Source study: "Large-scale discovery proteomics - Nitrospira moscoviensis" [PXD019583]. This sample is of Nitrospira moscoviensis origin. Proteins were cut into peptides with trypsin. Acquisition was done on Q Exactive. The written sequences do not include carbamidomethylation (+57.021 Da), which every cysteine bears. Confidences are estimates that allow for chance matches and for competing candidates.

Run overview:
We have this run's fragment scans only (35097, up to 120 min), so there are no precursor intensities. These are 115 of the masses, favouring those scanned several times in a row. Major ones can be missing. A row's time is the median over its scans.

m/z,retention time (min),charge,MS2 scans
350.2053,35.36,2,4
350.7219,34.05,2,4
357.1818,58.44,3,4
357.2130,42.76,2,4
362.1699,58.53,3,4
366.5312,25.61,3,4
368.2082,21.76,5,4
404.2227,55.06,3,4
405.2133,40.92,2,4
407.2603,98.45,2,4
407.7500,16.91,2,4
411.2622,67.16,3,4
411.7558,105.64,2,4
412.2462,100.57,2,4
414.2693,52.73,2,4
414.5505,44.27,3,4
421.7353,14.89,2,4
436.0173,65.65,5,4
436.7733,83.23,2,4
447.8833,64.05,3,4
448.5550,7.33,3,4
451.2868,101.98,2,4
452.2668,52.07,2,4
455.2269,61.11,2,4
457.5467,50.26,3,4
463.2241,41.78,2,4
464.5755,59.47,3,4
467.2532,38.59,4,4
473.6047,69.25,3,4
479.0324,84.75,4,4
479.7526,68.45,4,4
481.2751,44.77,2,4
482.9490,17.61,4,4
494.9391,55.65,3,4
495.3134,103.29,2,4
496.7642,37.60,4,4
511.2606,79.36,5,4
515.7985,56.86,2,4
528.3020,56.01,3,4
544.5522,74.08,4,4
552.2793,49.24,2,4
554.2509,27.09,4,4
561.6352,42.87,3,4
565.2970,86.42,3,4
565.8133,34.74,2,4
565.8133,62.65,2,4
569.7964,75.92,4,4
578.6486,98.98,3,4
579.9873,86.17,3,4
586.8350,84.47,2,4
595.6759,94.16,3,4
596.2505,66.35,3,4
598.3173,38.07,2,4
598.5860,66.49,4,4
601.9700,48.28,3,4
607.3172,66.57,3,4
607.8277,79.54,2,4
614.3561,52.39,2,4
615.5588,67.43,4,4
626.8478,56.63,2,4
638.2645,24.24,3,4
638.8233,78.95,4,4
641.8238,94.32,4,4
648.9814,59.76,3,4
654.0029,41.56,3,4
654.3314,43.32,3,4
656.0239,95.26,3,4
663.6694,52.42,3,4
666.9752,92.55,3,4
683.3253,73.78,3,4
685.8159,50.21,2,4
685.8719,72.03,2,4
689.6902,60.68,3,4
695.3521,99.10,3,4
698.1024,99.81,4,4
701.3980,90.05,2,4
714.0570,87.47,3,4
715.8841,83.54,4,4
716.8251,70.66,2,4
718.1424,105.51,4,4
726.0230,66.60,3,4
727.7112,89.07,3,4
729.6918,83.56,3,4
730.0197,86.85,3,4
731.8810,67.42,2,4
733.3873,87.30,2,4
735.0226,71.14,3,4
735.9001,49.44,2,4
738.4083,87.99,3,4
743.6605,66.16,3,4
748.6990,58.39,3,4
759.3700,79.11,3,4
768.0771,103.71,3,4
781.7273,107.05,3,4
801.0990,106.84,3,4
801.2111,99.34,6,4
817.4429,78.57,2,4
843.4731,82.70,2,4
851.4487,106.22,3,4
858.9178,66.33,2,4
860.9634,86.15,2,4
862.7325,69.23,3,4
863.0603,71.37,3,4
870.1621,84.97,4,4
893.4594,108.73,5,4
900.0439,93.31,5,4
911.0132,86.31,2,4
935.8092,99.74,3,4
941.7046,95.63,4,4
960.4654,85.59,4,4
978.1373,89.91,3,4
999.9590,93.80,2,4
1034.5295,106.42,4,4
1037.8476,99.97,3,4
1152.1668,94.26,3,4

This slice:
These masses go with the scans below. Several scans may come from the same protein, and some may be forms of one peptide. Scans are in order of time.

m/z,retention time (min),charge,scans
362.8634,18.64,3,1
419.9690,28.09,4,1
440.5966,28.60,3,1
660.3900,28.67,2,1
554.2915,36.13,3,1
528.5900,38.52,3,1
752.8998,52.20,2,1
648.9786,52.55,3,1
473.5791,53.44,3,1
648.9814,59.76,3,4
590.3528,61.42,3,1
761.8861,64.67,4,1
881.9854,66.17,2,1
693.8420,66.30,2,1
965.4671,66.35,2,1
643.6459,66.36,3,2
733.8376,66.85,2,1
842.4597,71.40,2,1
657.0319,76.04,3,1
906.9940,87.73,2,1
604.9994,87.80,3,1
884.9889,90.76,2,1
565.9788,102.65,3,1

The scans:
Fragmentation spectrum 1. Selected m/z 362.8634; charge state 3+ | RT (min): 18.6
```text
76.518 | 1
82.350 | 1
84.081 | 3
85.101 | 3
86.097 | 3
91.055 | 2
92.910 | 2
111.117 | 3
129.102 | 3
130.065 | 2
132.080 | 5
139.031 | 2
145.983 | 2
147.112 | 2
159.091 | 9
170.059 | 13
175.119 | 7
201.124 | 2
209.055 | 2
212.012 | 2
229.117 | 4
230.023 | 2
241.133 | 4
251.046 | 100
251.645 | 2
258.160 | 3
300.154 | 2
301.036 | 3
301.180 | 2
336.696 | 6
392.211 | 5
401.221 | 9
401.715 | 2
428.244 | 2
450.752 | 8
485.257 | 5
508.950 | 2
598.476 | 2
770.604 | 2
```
Marked peaks:
- 175.119: y1
- 251.645: y4²⁺
- 301.180: y5²⁺
- 336.696: y6²⁺
- 401.221: y7²⁺
- 450.752: y8²⁺
- 485.257: y4-NH3
- 392.211: y7-H2O²⁺
- 258.160: a2
- 300.154: internal VEA
- 159.091: Imm-W
Putative peptide: WVEAVGNRR, 0.99
Protein: Putative Proteasome, alpha subunit (NITMOv2_0804, A0A0K2G8P9)

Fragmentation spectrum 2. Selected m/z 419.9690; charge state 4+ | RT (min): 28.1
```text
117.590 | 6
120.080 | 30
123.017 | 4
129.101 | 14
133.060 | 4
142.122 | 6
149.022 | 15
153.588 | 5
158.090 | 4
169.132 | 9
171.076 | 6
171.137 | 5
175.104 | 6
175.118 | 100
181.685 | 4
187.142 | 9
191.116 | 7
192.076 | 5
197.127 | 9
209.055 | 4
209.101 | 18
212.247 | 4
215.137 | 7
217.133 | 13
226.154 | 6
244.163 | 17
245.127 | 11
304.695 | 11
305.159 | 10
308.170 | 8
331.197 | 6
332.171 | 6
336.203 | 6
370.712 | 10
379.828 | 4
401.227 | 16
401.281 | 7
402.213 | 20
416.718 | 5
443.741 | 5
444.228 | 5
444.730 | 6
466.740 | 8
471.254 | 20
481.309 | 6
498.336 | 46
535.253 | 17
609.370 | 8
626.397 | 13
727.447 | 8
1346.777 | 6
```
Marked peaks:
- 244.163: y2
- 331.197: y3
- 535.253: y5
- 209.101: b2
- 308.170: b3
- 336.203: b6²⁺
- 466.740: b8²⁺
- 129.101: y1-H2O
- 226.154: y2-H2O
- 471.254: y5-CH4SO
Putative peptide: AHVLIHCTPIGM(ox)SPK, 0.90
Protein: Shikimate dehydrogenase (NADP(+)) (aroE, A0A0K2G7A2)

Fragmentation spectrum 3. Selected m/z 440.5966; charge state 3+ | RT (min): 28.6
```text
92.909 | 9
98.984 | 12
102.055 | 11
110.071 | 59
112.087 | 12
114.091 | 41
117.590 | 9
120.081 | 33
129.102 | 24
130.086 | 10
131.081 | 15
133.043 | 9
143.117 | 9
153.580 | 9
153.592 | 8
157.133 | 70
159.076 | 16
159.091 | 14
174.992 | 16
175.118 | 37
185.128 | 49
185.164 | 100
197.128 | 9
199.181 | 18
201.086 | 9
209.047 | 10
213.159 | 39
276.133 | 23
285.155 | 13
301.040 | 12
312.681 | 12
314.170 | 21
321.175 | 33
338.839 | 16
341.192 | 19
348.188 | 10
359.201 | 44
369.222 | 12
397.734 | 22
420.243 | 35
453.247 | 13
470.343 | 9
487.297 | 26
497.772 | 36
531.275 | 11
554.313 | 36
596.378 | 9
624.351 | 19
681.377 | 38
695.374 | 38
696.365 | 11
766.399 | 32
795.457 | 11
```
Marked peaks:
- 175.118: y1
- 359.201: y3
- 487.297: y4
- 624.351: y5
- 312.681: y5²⁺
- 681.377: y6
- 341.192: y6²⁺
- 397.734: y7²⁺
- 497.772: y9²⁺
- 554.313: y10²⁺
- 213.159: b2
- 453.247: y8-H2O²⁺
- 185.164: a2
- 157.133: internal LA-CO
- 185.128: internal LA
- 201.086: internal AE
- 314.170: internal LAE
- 102.055: Imm-E
- 110.071: Imm-H
- 112.087: Imm-R-NH3
Putative peptide: VLLAELGHKPSR, 0.99
Protein: Putative Proteasome, alpha subunit (NITMOv2_0804, A0A0K2G8P9)

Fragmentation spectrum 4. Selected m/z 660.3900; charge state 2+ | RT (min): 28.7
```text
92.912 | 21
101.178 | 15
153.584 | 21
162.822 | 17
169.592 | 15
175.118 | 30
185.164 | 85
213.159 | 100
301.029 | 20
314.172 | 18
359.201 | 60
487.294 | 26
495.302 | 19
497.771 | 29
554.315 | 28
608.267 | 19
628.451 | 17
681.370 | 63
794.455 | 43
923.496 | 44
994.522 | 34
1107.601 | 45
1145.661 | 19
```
Same neutral mass as scan 3, at another charge and at about the same time. The peaks in common include scan 3's b2, y1, y3, y4, y6, y9²⁺ and y10²⁺.
Marked peaks:
- 175.118: y1
- 359.201: y3
- 487.294: y4
- 681.370: y6
- 794.455: y7
- 923.496: y8
- 994.522: y9
- 497.771: y9²⁺
- 554.315: y10²⁺
- 213.159: b2
- 1145.661: b11
- 185.164: a2
Putative peptide: VLLAELGHKPSR, 0.99
Protein: Putative Proteasome, alpha subunit (NITMOv2_0804, A0A0K2G8P9)

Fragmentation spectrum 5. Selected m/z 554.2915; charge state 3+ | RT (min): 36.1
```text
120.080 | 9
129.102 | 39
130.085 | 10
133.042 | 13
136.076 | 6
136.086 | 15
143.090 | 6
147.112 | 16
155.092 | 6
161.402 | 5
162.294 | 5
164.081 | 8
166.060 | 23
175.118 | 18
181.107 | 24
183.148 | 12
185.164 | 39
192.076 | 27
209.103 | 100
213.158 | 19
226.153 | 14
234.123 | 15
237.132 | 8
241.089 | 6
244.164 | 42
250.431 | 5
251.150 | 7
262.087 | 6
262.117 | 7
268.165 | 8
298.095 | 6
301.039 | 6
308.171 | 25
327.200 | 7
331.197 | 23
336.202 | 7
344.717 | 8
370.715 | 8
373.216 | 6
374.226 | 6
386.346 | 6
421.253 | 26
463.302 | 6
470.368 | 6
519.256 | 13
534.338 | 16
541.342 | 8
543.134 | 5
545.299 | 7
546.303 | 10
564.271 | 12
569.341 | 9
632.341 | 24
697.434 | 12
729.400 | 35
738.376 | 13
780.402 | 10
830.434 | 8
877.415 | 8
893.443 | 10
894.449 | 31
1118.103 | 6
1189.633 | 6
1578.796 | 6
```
Compared with scan 2, the neutral mass is about 15.99 Da lighter. Shared peaks include scan 2's b2, b3, b6²⁺, y2 and y3. Shifted by that mass: that scan's y5 to 519.256.
Marked peaks:
- 147.112: y1
- 244.164: y2
- 331.197: y3
- 519.256: y5
- 632.341: y6
- 729.400: y7
- 830.434: y8
- 564.271: y10²⁺
- 209.103: b2
- 308.171: b3
- 421.253: b4
- 534.338: b5
- 336.202: b6²⁺
- 129.102: y1-H2O
- 130.085: y1-NH3
- 226.153: y2-H2O
- 327.200: b6-H2O²⁺
- 181.107: a2
- 185.164: internal VL-CO
- 213.158: internal VL
- 237.132: internal HV
- 251.150: internal IH
- 262.087: internal CT
- 268.165: internal PIG
- 298.095: internal HC
- 463.302: internal HVLI
- 133.042: Imm-C(cam)
Putative peptide: AHVLIHCTPIGMSPK, 0.99
Protein: Shikimate dehydrogenase (NADP(+)) (aroE, A0A0K2G7A2)

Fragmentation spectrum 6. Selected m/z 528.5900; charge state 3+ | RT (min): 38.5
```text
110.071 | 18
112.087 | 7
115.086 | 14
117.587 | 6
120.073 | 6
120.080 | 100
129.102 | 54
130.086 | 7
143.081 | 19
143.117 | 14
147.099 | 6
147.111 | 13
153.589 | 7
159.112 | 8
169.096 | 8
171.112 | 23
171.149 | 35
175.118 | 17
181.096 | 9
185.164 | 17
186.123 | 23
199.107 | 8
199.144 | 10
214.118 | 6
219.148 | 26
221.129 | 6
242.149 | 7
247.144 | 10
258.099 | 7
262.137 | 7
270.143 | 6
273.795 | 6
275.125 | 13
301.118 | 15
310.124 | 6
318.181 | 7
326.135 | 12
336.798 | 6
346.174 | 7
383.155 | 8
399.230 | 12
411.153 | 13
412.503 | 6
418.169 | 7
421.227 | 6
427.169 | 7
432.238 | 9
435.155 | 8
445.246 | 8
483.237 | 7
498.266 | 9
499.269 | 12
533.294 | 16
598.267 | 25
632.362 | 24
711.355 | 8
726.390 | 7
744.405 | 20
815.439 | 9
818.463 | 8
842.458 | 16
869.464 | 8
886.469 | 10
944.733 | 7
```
Marked peaks:
- 147.111: y1
- 262.137: y2
- 432.238: y4
- 533.294: y5
- 632.362: y6
- 818.463: y8
- 275.125: b2
- 435.155: b3
- 310.124: b5²⁺
- 427.169: b7²⁺
- 129.102: y1-H2O
- 130.086: y1-NH3
- 301.118: b5-H2O²⁺
- 418.169: b7-H2O²⁺
- 110.071: Imm-H
- 120.080: Imm-F
Putative peptide: HHCPSFSVVTLGDK, 0.99
Protein: Transcriptional regulator, Crp/Fnr family (NITMOv2_1669, A0A0K2GAU4)

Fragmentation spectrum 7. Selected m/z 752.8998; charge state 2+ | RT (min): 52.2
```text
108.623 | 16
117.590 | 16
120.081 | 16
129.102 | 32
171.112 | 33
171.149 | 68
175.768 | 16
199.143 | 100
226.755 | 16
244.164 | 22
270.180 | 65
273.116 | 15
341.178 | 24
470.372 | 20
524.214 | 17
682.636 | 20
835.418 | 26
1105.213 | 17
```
Marked peaks:
- 244.164: y2
- 835.418: y8
- 199.143: b2
- 270.180: b3
- 129.102: y1-H2O
- 341.178: y3-NH3
- 171.149: a2
- 171.112: internal VA
Putative peptide: VVAVSDVSGGIYNPK, 0.90
Protein: Glutamate dehydrogenase (gdhA, A0A0K2G876)

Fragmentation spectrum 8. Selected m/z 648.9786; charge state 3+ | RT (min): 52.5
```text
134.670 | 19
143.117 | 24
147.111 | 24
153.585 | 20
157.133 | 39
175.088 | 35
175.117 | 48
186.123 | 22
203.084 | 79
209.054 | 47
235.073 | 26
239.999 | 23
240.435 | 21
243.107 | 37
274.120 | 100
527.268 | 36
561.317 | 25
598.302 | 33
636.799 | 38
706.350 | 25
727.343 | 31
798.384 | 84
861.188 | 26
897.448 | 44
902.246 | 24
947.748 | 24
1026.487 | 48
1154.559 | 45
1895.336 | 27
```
Marked peaks:
- 175.117: y1
- 527.268: y4
- 598.302: y5
- 727.343: y6
- 798.384: y7
- 897.448: y8
- 1026.487: y9
- 1154.559: y10
- 706.350: y13²⁺
- 203.084: b2
- 274.120: b3
- 175.088: a2
- 235.073: internal M(ox)S
Putative peptide: MAALM(ox)SGIQEVAEAHSQR, 0.99
Protein: Glutamate dehydrogenase (gdhA, A0A0K2G876)

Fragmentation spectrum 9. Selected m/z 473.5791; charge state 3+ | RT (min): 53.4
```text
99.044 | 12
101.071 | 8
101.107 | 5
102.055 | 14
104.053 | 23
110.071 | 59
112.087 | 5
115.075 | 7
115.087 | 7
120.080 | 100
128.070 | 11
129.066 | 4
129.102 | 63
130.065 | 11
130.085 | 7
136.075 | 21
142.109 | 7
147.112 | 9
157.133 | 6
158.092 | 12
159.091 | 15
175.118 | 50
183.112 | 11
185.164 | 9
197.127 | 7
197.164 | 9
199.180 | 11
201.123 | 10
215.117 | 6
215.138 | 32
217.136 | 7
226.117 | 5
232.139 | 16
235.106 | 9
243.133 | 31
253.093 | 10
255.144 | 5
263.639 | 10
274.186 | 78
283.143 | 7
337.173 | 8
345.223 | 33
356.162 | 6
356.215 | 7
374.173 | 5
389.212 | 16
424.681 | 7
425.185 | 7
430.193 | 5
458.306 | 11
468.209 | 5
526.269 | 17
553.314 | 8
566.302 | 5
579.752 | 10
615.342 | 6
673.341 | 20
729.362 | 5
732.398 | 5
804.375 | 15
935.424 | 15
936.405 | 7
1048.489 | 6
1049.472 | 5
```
Marked peaks:
- 175.118: y1
- 274.186: y2
- 389.212: y3
- 526.269: y4
- 263.639: y4²⁺
- 673.341: y5
- 337.173: y5²⁺
- 804.375: y6
- 935.424: y7
- 468.209: y7²⁺
- 1048.489: y8
- 615.342: b5
- 158.092: y1-NH3
- 729.362: b6-NH3
- 101.107: a1
- 215.138: internal LE-CO
- 243.133: internal LE
- 253.093: internal HD
- 356.162: internal ELM-H2O
- 356.215: internal LEL
- 374.173: internal ELM
- 102.055: Imm-E
- 104.053: Imm-M
- 110.071: Imm-H
- 112.087: Imm-R-NH3
- 120.080: Imm-F
Putative peptide: KLELMMFHDVR, 0.99
Protein: Transcriptional regulator, Crp/Fnr family (NITMOv2_1669, A0A0K2GAU4)

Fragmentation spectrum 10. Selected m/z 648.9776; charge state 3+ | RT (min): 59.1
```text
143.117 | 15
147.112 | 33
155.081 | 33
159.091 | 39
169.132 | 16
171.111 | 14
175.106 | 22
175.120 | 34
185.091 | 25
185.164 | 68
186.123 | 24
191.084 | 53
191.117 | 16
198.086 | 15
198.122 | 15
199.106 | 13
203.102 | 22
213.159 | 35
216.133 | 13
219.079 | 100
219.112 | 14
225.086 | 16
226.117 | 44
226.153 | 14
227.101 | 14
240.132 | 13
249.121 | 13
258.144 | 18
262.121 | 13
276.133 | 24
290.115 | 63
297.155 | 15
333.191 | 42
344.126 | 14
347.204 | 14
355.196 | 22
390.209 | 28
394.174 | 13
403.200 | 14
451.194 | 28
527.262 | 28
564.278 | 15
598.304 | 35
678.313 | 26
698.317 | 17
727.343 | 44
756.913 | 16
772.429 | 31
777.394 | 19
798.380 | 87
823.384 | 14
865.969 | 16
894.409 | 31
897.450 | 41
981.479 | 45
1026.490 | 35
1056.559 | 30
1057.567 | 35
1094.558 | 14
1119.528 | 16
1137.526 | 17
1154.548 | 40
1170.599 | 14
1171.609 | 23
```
The same precursor as scan 8, but 7 min later. A modification may sit on another residue here, which would move the fragments between the two sites. Shared peaks include scan 8's y1, y4, y5, y6, y7, y8, y9 and y10.
Marked peaks:
- 175.120: y1
- 390.209: y3
- 527.262: y4
- 598.304: y5
- 727.343: y6
- 798.380: y7
- 897.450: y8
- 1026.490: y9
- 1154.548: y10
- 219.079: b2
- 290.115: b3
- 403.200: b4
- 1137.526: y10-NH3
- 155.081: b2-CH4SO
- 226.117: b3-CH4SO
- 191.084: a2
- 262.121: a3
- 240.132: internal SGI-H2O
- 258.144: internal SGI
Putative peptide: M(ox)AALMSGIQEVAEAHSQR, 0.99
Protein: Glutamate dehydrogenase (gdhA, A0A0K2G876)

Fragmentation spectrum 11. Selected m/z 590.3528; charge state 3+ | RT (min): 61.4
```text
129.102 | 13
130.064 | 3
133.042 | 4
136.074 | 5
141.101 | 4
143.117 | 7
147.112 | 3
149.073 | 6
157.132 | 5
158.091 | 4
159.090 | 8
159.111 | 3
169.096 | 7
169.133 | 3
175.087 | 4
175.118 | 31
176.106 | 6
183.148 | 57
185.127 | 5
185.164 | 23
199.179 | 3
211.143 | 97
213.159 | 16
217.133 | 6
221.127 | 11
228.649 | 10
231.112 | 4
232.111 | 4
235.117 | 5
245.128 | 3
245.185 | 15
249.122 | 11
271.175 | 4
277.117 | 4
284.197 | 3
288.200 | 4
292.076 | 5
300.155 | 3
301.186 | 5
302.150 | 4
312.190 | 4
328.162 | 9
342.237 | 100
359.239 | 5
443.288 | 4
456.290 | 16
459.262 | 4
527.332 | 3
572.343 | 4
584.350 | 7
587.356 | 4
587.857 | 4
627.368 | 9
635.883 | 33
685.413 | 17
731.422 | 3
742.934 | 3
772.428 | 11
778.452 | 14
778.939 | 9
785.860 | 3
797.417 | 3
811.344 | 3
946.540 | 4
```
Marked peaks:
- 175.118: y1
- 288.200: y2
- 587.356: y10²⁺
- 635.883: y11²⁺
- 685.413: y12²⁺
- 742.934: y13²⁺
- 778.452: y14²⁺
- 213.159: b2
- 284.197: b3
- 158.091: y1-NH3
- 271.175: y2-NH3
- 946.540: y8-NH3
- 627.368: y11-NH3²⁺
- 185.164: a2
- 584.350: precursor-NH3³⁺
- 300.155: internal LAD
- 587.857: y10²⁺+i
Putative peptide: VLADVPPLPERPVPIR at M+1, 0.90
Protein: Pseudouridine synthase (ymfC, A0A0K2GA05)

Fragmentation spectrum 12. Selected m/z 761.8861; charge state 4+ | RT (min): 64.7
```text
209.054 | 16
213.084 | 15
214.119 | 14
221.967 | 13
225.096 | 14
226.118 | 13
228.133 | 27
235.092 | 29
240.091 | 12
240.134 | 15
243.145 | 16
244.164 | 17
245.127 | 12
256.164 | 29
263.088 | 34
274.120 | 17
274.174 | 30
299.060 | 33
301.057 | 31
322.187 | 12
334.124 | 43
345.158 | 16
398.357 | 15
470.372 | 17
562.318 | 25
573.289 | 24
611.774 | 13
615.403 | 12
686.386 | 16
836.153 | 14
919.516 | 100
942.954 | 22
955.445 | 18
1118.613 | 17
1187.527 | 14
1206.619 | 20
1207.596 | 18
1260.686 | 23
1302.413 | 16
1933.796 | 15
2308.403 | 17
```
Marked peaks: nothing assigned
Putative peptide: unidentified

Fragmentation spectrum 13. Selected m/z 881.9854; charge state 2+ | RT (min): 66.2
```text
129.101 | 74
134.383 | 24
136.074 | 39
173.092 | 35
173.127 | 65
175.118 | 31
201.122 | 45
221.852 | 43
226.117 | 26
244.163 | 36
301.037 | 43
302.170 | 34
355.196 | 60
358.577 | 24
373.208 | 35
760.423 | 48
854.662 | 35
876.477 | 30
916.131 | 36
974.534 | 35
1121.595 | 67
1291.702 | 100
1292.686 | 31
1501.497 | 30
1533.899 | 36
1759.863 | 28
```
Marked peaks:
- 175.118: y1
- 760.423: y6
- 974.534: y8
- 1121.595: y9
- 1291.702: y11
- 201.122: b2
- 302.170: b3
- 373.208: b4
- 355.196: b4-H2O
- 173.127: a2
- 173.092: internal TA
Putative peptide: TVTAVGLFVDQSELKR, 0.99
Protein: histidine kinase (NITMOv2_0513, A0A0K2G7X2)

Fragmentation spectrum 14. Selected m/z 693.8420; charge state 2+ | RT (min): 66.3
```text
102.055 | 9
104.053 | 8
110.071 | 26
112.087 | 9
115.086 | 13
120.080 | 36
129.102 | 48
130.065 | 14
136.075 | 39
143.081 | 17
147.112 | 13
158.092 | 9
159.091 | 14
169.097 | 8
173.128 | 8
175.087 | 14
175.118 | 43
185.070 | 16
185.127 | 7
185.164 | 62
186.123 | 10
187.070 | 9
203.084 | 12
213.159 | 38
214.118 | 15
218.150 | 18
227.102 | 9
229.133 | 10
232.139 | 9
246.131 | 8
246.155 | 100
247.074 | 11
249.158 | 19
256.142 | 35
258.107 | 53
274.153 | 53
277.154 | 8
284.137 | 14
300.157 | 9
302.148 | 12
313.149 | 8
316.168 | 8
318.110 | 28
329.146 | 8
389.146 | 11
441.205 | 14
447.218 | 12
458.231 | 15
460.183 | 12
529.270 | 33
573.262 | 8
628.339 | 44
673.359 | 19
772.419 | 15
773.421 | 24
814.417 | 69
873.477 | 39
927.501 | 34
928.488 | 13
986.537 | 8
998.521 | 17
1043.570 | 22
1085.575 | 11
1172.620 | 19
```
Marked peaks:
- 175.118: y1
- 246.155: y2
- 458.231: y4
- 529.270: y5
- 628.339: y6
- 814.417: y7
- 927.501: y8
- 143.081: b2
- 258.107: b3
- 389.146: b4
- 460.183: b5
- 573.262: b6
- 158.092: y1-NH3
- 441.205: y4-NH3
- 115.086: a2
- 316.168: internal MAL
- 318.110: internal ADM
- 104.053: Imm-M
- 112.087: Imm-R-NH3
- 159.091: Imm-W
Putative peptide: AADMALWVAPDAR, 0.99
Protein: histidine kinase (NITMOv2_0513, A0A0K2G7X2)

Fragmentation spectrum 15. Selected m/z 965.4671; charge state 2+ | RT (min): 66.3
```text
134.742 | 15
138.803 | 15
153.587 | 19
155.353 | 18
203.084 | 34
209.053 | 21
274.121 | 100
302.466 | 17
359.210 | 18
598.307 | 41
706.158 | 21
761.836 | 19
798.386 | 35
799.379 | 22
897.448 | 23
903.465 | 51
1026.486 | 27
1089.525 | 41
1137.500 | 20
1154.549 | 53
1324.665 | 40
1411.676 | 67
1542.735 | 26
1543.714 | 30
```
Marked peaks:
- 598.307: y5
- 798.386: y7
- 897.448: y8
- 1026.486: y9
- 1154.549: y10
- 1324.665: y12
- 1411.676: y13
- 1542.735: y14
- 203.084: b2
- 274.121: b3
Putative peptide: MAALMSGIQEVAEAHSQR at M+1, 0.99
Protein: Glutamate dehydrogenase (gdhA, A0A0K2G876)

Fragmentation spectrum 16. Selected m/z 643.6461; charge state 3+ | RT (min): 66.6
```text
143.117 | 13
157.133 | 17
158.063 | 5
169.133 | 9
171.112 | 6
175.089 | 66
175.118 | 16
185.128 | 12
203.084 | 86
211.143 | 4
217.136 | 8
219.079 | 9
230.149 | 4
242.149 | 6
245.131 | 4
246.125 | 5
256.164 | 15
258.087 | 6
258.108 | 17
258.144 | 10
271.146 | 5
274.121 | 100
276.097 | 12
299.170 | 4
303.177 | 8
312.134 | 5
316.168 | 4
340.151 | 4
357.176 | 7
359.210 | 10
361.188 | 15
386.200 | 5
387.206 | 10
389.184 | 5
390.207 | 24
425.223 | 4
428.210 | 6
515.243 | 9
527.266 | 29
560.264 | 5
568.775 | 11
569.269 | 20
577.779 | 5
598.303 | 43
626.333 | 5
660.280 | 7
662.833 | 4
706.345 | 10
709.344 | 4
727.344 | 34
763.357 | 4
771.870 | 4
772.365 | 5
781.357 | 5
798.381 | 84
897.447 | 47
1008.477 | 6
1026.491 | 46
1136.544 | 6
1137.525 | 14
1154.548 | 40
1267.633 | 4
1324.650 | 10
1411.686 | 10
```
Relative to scan 10, this peptide measures about 15.99 Da lighter. Recurring here: that scan's y3, y4, y5, y6, y7, y8, y9 and y10. Shifted by that mass: scan 10's b2 to 203.084, b3 to 274.121, b4 to 387.206.
Marked peaks:
- 175.118: y1
- 303.177: y2
- 390.207: y3
- 527.266: y4
- 598.303: y5
- 727.344: y6
- 798.381: y7
- 897.447: y8
- 1026.491: y9
- 1154.548: y10
- 577.779: y10²⁺
- 1267.633: y11
- 1324.650: y12
- 662.833: y12²⁺
- 1411.686: y13
- 706.345: y13²⁺
- 771.870: y14²⁺
- 203.084: b2
- 274.121: b3
- 387.206: b4
- 781.357: y7-NH3
- 1008.477: y9-H2O
- 1136.544: y10-H2O
- 1137.525: y10-NH3
- 568.775: y10-H2O²⁺
- 569.269: y10-NH3²⁺
- 763.357: y14-NH3²⁺
- 175.089: a2
- 246.125: a3
- 359.210: a4
- 143.117: internal GI-CO
- 157.133: internal AL-CO
- 171.112: internal GI
- 185.128: internal AL
- 217.136: internal LM-CO
- 219.079: internal MS
- 242.149: internal IQ
- 245.131: internal LM
- 256.164: internal AAL
- 258.108: internal QE
- 258.144: internal SGI
- 299.170: internal GIQ
- 316.168: internal ALM
- 357.176: internal QEV
- 386.200: internal SGIQ
- 389.184: internal LMSG
- 428.210: internal GIQE
Putative peptide: MAALMSGIQEVAEAHSQR, 0.99
Protein: Glutamate dehydrogenase (gdhA, A0A0K2G876)

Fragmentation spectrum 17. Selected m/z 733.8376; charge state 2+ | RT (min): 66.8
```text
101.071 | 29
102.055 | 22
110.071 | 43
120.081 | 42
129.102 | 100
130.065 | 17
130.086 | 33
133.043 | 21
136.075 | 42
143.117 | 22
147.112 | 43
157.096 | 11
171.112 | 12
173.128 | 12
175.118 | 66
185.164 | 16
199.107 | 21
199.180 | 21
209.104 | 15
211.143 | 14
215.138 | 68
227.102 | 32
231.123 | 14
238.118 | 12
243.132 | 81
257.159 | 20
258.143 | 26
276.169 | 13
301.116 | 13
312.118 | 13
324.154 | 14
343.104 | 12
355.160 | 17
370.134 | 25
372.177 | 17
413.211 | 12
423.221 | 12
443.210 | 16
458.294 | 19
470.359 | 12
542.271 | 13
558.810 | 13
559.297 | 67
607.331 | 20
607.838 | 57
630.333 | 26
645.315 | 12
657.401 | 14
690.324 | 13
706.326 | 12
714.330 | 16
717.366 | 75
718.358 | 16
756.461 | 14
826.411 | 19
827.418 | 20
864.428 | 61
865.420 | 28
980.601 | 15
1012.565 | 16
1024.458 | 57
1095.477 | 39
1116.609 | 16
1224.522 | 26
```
Marked peaks:
- 175.118: y1
- 276.169: y2
- 559.297: y4
- 630.333: y5
- 717.366: y6
- 864.428: y7
- 1024.458: y8
- 243.132: b2
- 372.177: b3
- 443.210: b4
- 542.271: y4-NH3
- 215.138: a2
- 102.055: Imm-E
- 120.081: Imm-F
- 133.043: Imm-C(cam)
Putative peptide: LEEACFSAPWTR, 0.99
Protein: Ribosomal-protein-alanine N-acetyltransferase (rimI, A0A0K2GAC1)

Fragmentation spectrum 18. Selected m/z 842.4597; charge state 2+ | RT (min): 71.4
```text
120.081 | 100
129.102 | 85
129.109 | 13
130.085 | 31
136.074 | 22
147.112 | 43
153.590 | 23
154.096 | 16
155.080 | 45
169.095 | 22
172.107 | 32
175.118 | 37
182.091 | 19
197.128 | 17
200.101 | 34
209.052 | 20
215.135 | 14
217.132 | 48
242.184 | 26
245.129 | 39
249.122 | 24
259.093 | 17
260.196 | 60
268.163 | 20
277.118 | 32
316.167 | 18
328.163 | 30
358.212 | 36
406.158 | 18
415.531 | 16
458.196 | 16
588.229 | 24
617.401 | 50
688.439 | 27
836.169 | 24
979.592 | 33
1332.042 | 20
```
Marked peaks:
- 147.112: y1
- 260.196: y2
- 617.401: y5
- 688.439: y6
- 979.592: y8
- 200.101: b2
- 129.102: y1-H2O
- 130.085: y1-NH3
- 242.184: y2-H2O
- 182.091: b2-H2O
- 458.196: b4-H2O
- 588.229: b5-NH3
- 172.107: a2
- 169.095: internal AP
- 217.132: internal PF-CO
- 245.129: internal PF
- 249.122: internal FE-CO
- 259.093: internal EE
- 277.118: internal FE
- 358.212: internal PFI
- 406.158: internal FEE
- 120.081: Imm-F
- 136.074: Imm-Y
Putative peptide: QAFEEVYKAPFILK at M+1, 0.90
Protein: Putative Proteasome, alpha subunit (NITMOv2_0804, A0A0K2G8P9)

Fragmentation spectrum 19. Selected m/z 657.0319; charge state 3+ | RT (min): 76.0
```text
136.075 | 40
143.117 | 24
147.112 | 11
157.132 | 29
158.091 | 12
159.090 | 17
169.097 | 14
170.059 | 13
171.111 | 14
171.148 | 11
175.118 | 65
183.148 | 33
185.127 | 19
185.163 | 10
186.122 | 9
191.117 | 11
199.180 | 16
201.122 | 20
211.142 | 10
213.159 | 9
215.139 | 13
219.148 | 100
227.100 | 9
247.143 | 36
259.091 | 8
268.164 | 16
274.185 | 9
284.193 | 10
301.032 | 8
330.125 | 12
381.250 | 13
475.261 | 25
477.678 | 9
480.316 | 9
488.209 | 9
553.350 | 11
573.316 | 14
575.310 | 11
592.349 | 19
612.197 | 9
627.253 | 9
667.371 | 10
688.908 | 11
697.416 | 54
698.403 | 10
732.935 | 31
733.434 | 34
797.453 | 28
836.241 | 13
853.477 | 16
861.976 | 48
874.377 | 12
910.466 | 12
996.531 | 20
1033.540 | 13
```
Marked peaks:
- 175.118: y1
- 573.316: y4
- 592.349: y10²⁺
- 697.416: y12²⁺
- 732.935: y13²⁺
- 797.453: y14²⁺
- 861.976: y15²⁺
- 247.143: b2
- 158.091: y1-NH3
- 688.908: y12-NH3²⁺
- 219.148: a2
- 143.117: internal IG-CO
- 169.097: internal AP
- 171.111: internal IG
- 183.148: internal PI-CO
- 185.163: internal LV-CO
- 211.142: internal PI
- 213.159: internal LV
- 259.091: internal EE
- 268.164: internal PIG
- 330.125: internal EEA
- 381.250: internal PIGL
- 480.316: internal PIGLV
- 733.434: y13²⁺+i
Putative peptide: FVEEAPIGLVILDNQRR, 0.90
Protein: histidine kinase (NITMOv2_0513, A0A0K2G7X2)

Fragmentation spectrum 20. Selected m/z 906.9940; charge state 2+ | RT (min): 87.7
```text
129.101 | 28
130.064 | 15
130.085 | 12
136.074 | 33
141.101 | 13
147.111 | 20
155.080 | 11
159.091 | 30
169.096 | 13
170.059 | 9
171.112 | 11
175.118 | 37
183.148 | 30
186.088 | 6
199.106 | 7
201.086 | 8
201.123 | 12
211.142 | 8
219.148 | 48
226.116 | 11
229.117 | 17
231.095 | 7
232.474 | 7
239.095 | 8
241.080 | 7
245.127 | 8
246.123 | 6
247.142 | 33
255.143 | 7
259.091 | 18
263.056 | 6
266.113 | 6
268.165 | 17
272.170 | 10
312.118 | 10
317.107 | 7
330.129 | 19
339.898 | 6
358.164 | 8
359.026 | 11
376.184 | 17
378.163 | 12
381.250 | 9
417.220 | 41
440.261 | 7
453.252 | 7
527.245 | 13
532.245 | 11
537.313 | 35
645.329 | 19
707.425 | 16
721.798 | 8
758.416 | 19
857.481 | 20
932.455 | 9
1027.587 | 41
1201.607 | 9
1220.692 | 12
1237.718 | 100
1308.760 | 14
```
Relative to scan 19, the neutral mass is about 156.10 Da lighter. The peaks in common include that scan's b2 and y1. Moved by the same mass: scan 19's y4 to 417.220 (y3 here).
Marked peaks:
- 175.118: y1
- 417.220: y3
- 532.245: y4
- 645.329: y5
- 758.416: y6
- 857.481: y7
- 1027.587: y9
- 1237.718: y11
- 1308.760: y12
- 247.142: b2
- 376.184: b3
- 1220.692: y11-NH3
- 219.148: a2
- 141.101: internal AP-CO
- 169.096: internal AP
- 171.112: internal IG
- 183.148: internal PI-CO
- 201.086: internal EA
- 201.123: internal VE-CO
- 211.142: internal PI
- 229.117: internal VE
- 231.095: internal EE-CO
- 241.080: internal EE-H2O
- 259.091: internal EE
- 268.165: internal PIG
- 312.118: internal EEA-H2O
- 330.129: internal EEA
- 381.250: internal PIGL
Putative peptide: FVEEAPIGLVILDNQR, 0.99
Protein: histidine kinase (NITMOv2_0513, A0A0K2G7X2)

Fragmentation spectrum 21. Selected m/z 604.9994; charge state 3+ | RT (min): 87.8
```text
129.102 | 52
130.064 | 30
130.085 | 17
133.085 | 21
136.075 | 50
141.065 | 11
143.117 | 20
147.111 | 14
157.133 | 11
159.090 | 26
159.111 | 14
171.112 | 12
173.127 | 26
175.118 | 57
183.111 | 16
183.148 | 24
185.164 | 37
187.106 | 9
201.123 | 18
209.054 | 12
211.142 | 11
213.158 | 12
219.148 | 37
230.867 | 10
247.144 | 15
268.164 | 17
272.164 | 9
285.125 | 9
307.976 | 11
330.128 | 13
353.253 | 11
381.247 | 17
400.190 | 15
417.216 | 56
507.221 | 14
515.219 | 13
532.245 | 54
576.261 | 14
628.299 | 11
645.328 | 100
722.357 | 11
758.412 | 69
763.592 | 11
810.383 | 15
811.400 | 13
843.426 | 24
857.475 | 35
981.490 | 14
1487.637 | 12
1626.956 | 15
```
The same neutral mass as scan 20, in a different charge state and at about the same time. The peaks in common include that scan's b2, y1, y3, y4, y5, y6 and y7.
Marked peaks:
- 175.118: y1
- 417.216: y3
- 532.245: y4
- 645.328: y5
- 758.412: y6
- 857.475: y7
- 247.144: b2
- 576.261: b5
- 843.426: b8
- 400.190: y3-NH3
- 515.219: y4-NH3
- 628.299: y5-NH3
- 219.148: a2
- 143.117: internal IG-CO
- 171.112: internal IG
- 183.148: internal PI-CO
- 185.164: internal LV-CO
- 211.142: internal PI
- 213.158: internal LV
- 268.164: internal PIG
- 330.128: internal EEA
- 381.247: internal PIGL
Putative peptide: FVEEAPIGLVILDNQR, 0.99
Protein: histidine kinase (NITMOv2_0513, A0A0K2G7X2)

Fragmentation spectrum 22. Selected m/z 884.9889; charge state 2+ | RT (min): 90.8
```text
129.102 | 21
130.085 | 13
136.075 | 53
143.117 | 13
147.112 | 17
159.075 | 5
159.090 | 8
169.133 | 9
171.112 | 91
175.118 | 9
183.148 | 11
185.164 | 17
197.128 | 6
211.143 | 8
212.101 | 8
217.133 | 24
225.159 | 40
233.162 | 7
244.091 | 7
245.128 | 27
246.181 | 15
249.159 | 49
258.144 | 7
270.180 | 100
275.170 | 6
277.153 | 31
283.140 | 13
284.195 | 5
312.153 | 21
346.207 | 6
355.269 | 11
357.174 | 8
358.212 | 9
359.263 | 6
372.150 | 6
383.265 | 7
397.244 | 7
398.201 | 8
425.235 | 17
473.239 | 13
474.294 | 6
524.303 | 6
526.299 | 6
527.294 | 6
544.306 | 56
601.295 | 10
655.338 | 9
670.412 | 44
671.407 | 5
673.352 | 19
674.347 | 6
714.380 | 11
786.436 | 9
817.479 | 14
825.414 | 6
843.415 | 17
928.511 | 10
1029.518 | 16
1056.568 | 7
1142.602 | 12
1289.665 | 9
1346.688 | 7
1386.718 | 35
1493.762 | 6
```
Marked peaks:
- 147.112: y1
- 275.170: y2
- 346.207: y3
- 544.306: y5
- 673.352: y6
- 786.436: y7
- 1029.518: y9
- 1142.602: y10
- 1289.665: y11
- 1386.718: y12
- 171.112: b2
- 270.180: b3
- 383.265: b4
- 129.102: y1-H2O
- 130.085: y1-NH3
- 258.144: y2-NH3
- 526.299: y5-H2O
- 655.338: y6-H2O
- 143.117: a2
- 355.269: a4
- 183.148: internal IP-CO
- 211.143: internal IP
- 217.133: internal PF-CO
- 244.091: internal DQ
- 245.128: internal PF
- 284.195: internal AVI
- 357.174: internal LDQ
- 358.212: internal IPF
- 398.201: internal PTAQ
- 473.239: internal PFLD
- 601.295: internal PFLDQ
- 714.380: internal PFLDQI
Putative peptide: VAVIPFLDQIEPTAQK, 0.99
Protein: Shikimate dehydrogenase (NADP(+)) (aroE, A0A0K2G7A2)
Likely interfering peptide: YLFGTNEQFPVDIVK (2+, m/z 885.45): y2 246.181, b2 277.153, y3 359.263, y6 670.412, y7 817.479, y12 1346.688, y13 1493.762

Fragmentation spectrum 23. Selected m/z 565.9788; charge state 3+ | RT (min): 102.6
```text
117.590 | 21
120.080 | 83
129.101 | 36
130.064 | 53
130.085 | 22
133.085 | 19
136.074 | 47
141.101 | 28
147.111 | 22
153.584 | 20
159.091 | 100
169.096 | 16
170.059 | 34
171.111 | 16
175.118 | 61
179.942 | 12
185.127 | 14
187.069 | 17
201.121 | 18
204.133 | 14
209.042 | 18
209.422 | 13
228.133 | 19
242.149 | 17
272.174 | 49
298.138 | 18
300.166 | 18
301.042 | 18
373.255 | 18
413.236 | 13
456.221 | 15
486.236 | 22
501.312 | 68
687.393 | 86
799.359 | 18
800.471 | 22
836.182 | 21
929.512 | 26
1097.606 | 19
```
Marked peaks:
- 175.118: y1
- 373.255: y3
- 501.312: y4
- 687.393: y5
- 800.471: y6
- 929.512: y7
- 1097.606: y9
- 300.166: b2
- 486.236: b4
- 272.174: a2
- 141.101: internal PA-CO
- 169.096: internal PA
- 171.111: internal LG
- 187.069: internal GE
- 228.133: internal QV
- 298.138: internal PAE
- 413.236: internal LGEI
- 159.091: Imm-W
Putative peptide: WLGEIPAEIWQVVR, 0.99
Protein: Precorrin-3B C(17)-methyltransferase (NITMOv2_1600, A0A0K2GAY4)

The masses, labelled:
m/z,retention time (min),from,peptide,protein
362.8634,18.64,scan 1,WVEAVGNRR,"Putative Proteasome, alpha subunit (A0A0K2G8P9)"
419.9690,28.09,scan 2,AHVLIHCTPIGM(ox)SPK,aroE
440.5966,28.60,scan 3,VLLAELGHKPSR,"Putative Proteasome, alpha subunit (A0A0K2G8P9)"
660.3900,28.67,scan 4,VLLAELGHKPSR,"Putative Proteasome, alpha subunit (A0A0K2G8P9)"
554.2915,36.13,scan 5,AHVLIHCTPIGMSPK,aroE
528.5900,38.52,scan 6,HHCPSFSVVTLGDK,"Transcriptional regulator, Crp/Fnr family (A0A0K2GAU4)"
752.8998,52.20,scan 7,VVAVSDVSGGIYNPK,gdhA
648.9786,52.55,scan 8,MAALM(ox)SGIQEVAEAHSQR,gdhA
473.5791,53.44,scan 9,KLELMMFHDVR,"Transcriptional regulator, Crp/Fnr family (A0A0K2GAU4)"
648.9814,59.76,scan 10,M(ox)AALMSGIQEVAEAHSQR,gdhA
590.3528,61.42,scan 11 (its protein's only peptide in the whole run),VLADVPPLPERPVPIR at M+1,ymfC (rests on one peptide)
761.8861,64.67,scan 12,unlabelled,-
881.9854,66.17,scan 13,TVTAVGLFVDQSELKR,histidine kinase (A0A0K2G7X2)
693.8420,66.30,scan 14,AADMALWVAPDAR,histidine kinase (A0A0K2G7X2)
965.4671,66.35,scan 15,MAALMSGIQEVAEAHSQR at M+1,gdhA
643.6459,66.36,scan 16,MAALMSGIQEVAEAHSQR,gdhA
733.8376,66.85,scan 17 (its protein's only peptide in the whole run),LEEACFSAPWTR,rimI (rests on one peptide)
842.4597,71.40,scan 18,QAFEEVYKAPFILK at M+1,"Putative Proteasome, alpha subunit (A0A0K2G8P9)"
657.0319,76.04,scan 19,FVEEAPIGLVILDNQRR,histidine kinase (A0A0K2G7X2)
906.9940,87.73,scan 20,FVEEAPIGLVILDNQR,histidine kinase (A0A0K2G7X2)
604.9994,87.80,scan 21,FVEEAPIGLVILDNQR,histidine kinase (A0A0K2G7X2)
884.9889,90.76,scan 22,VAVIPFLDQIEPTAQK,aroE
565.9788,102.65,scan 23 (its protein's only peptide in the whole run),WLGEIPAEIWQVVR,Precorrin-3B C(17)-methyltransferase (A0A0K2GAY4) (rests on one peptide)

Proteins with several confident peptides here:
- Scans 1, 3, 4 and 18: 3 peptides of Putative Proteasome, alpha subunit (NITMOv2_0804, A0A0K2G8P9). These scans cover residues 8-16 and 107-132 of its 272 residues.
- Scans 2, 5 and 22: 2 peptides of Shikimate dehydrogenase (NADP(+)) (aroE, A0A0K2G7A2). These scans cover residues 74-89 and 196-210 of its 287 residues.
- Scans 6 and 9: 2 peptides of Transcriptional regulator, Crp/Fnr family (NITMOv2_1669, A0A0K2GAU4). These scans cover residues 20-33 and 137-147 of its 220 residues.
- Scans 7, 8, 10, 15 and 16: 2 peptides of Glutamate dehydrogenase (gdhA, A0A0K2G876). These scans cover residues 238-252 and 397-414 of its 418 residues.
- Scans 13, 14, 19, 20 and 21: 4 peptides of histidine kinase (NITMOv2_0513, A0A0K2G7X2). These scans cover residues 424-439, 454-466 and 573-589 of its 889 residues.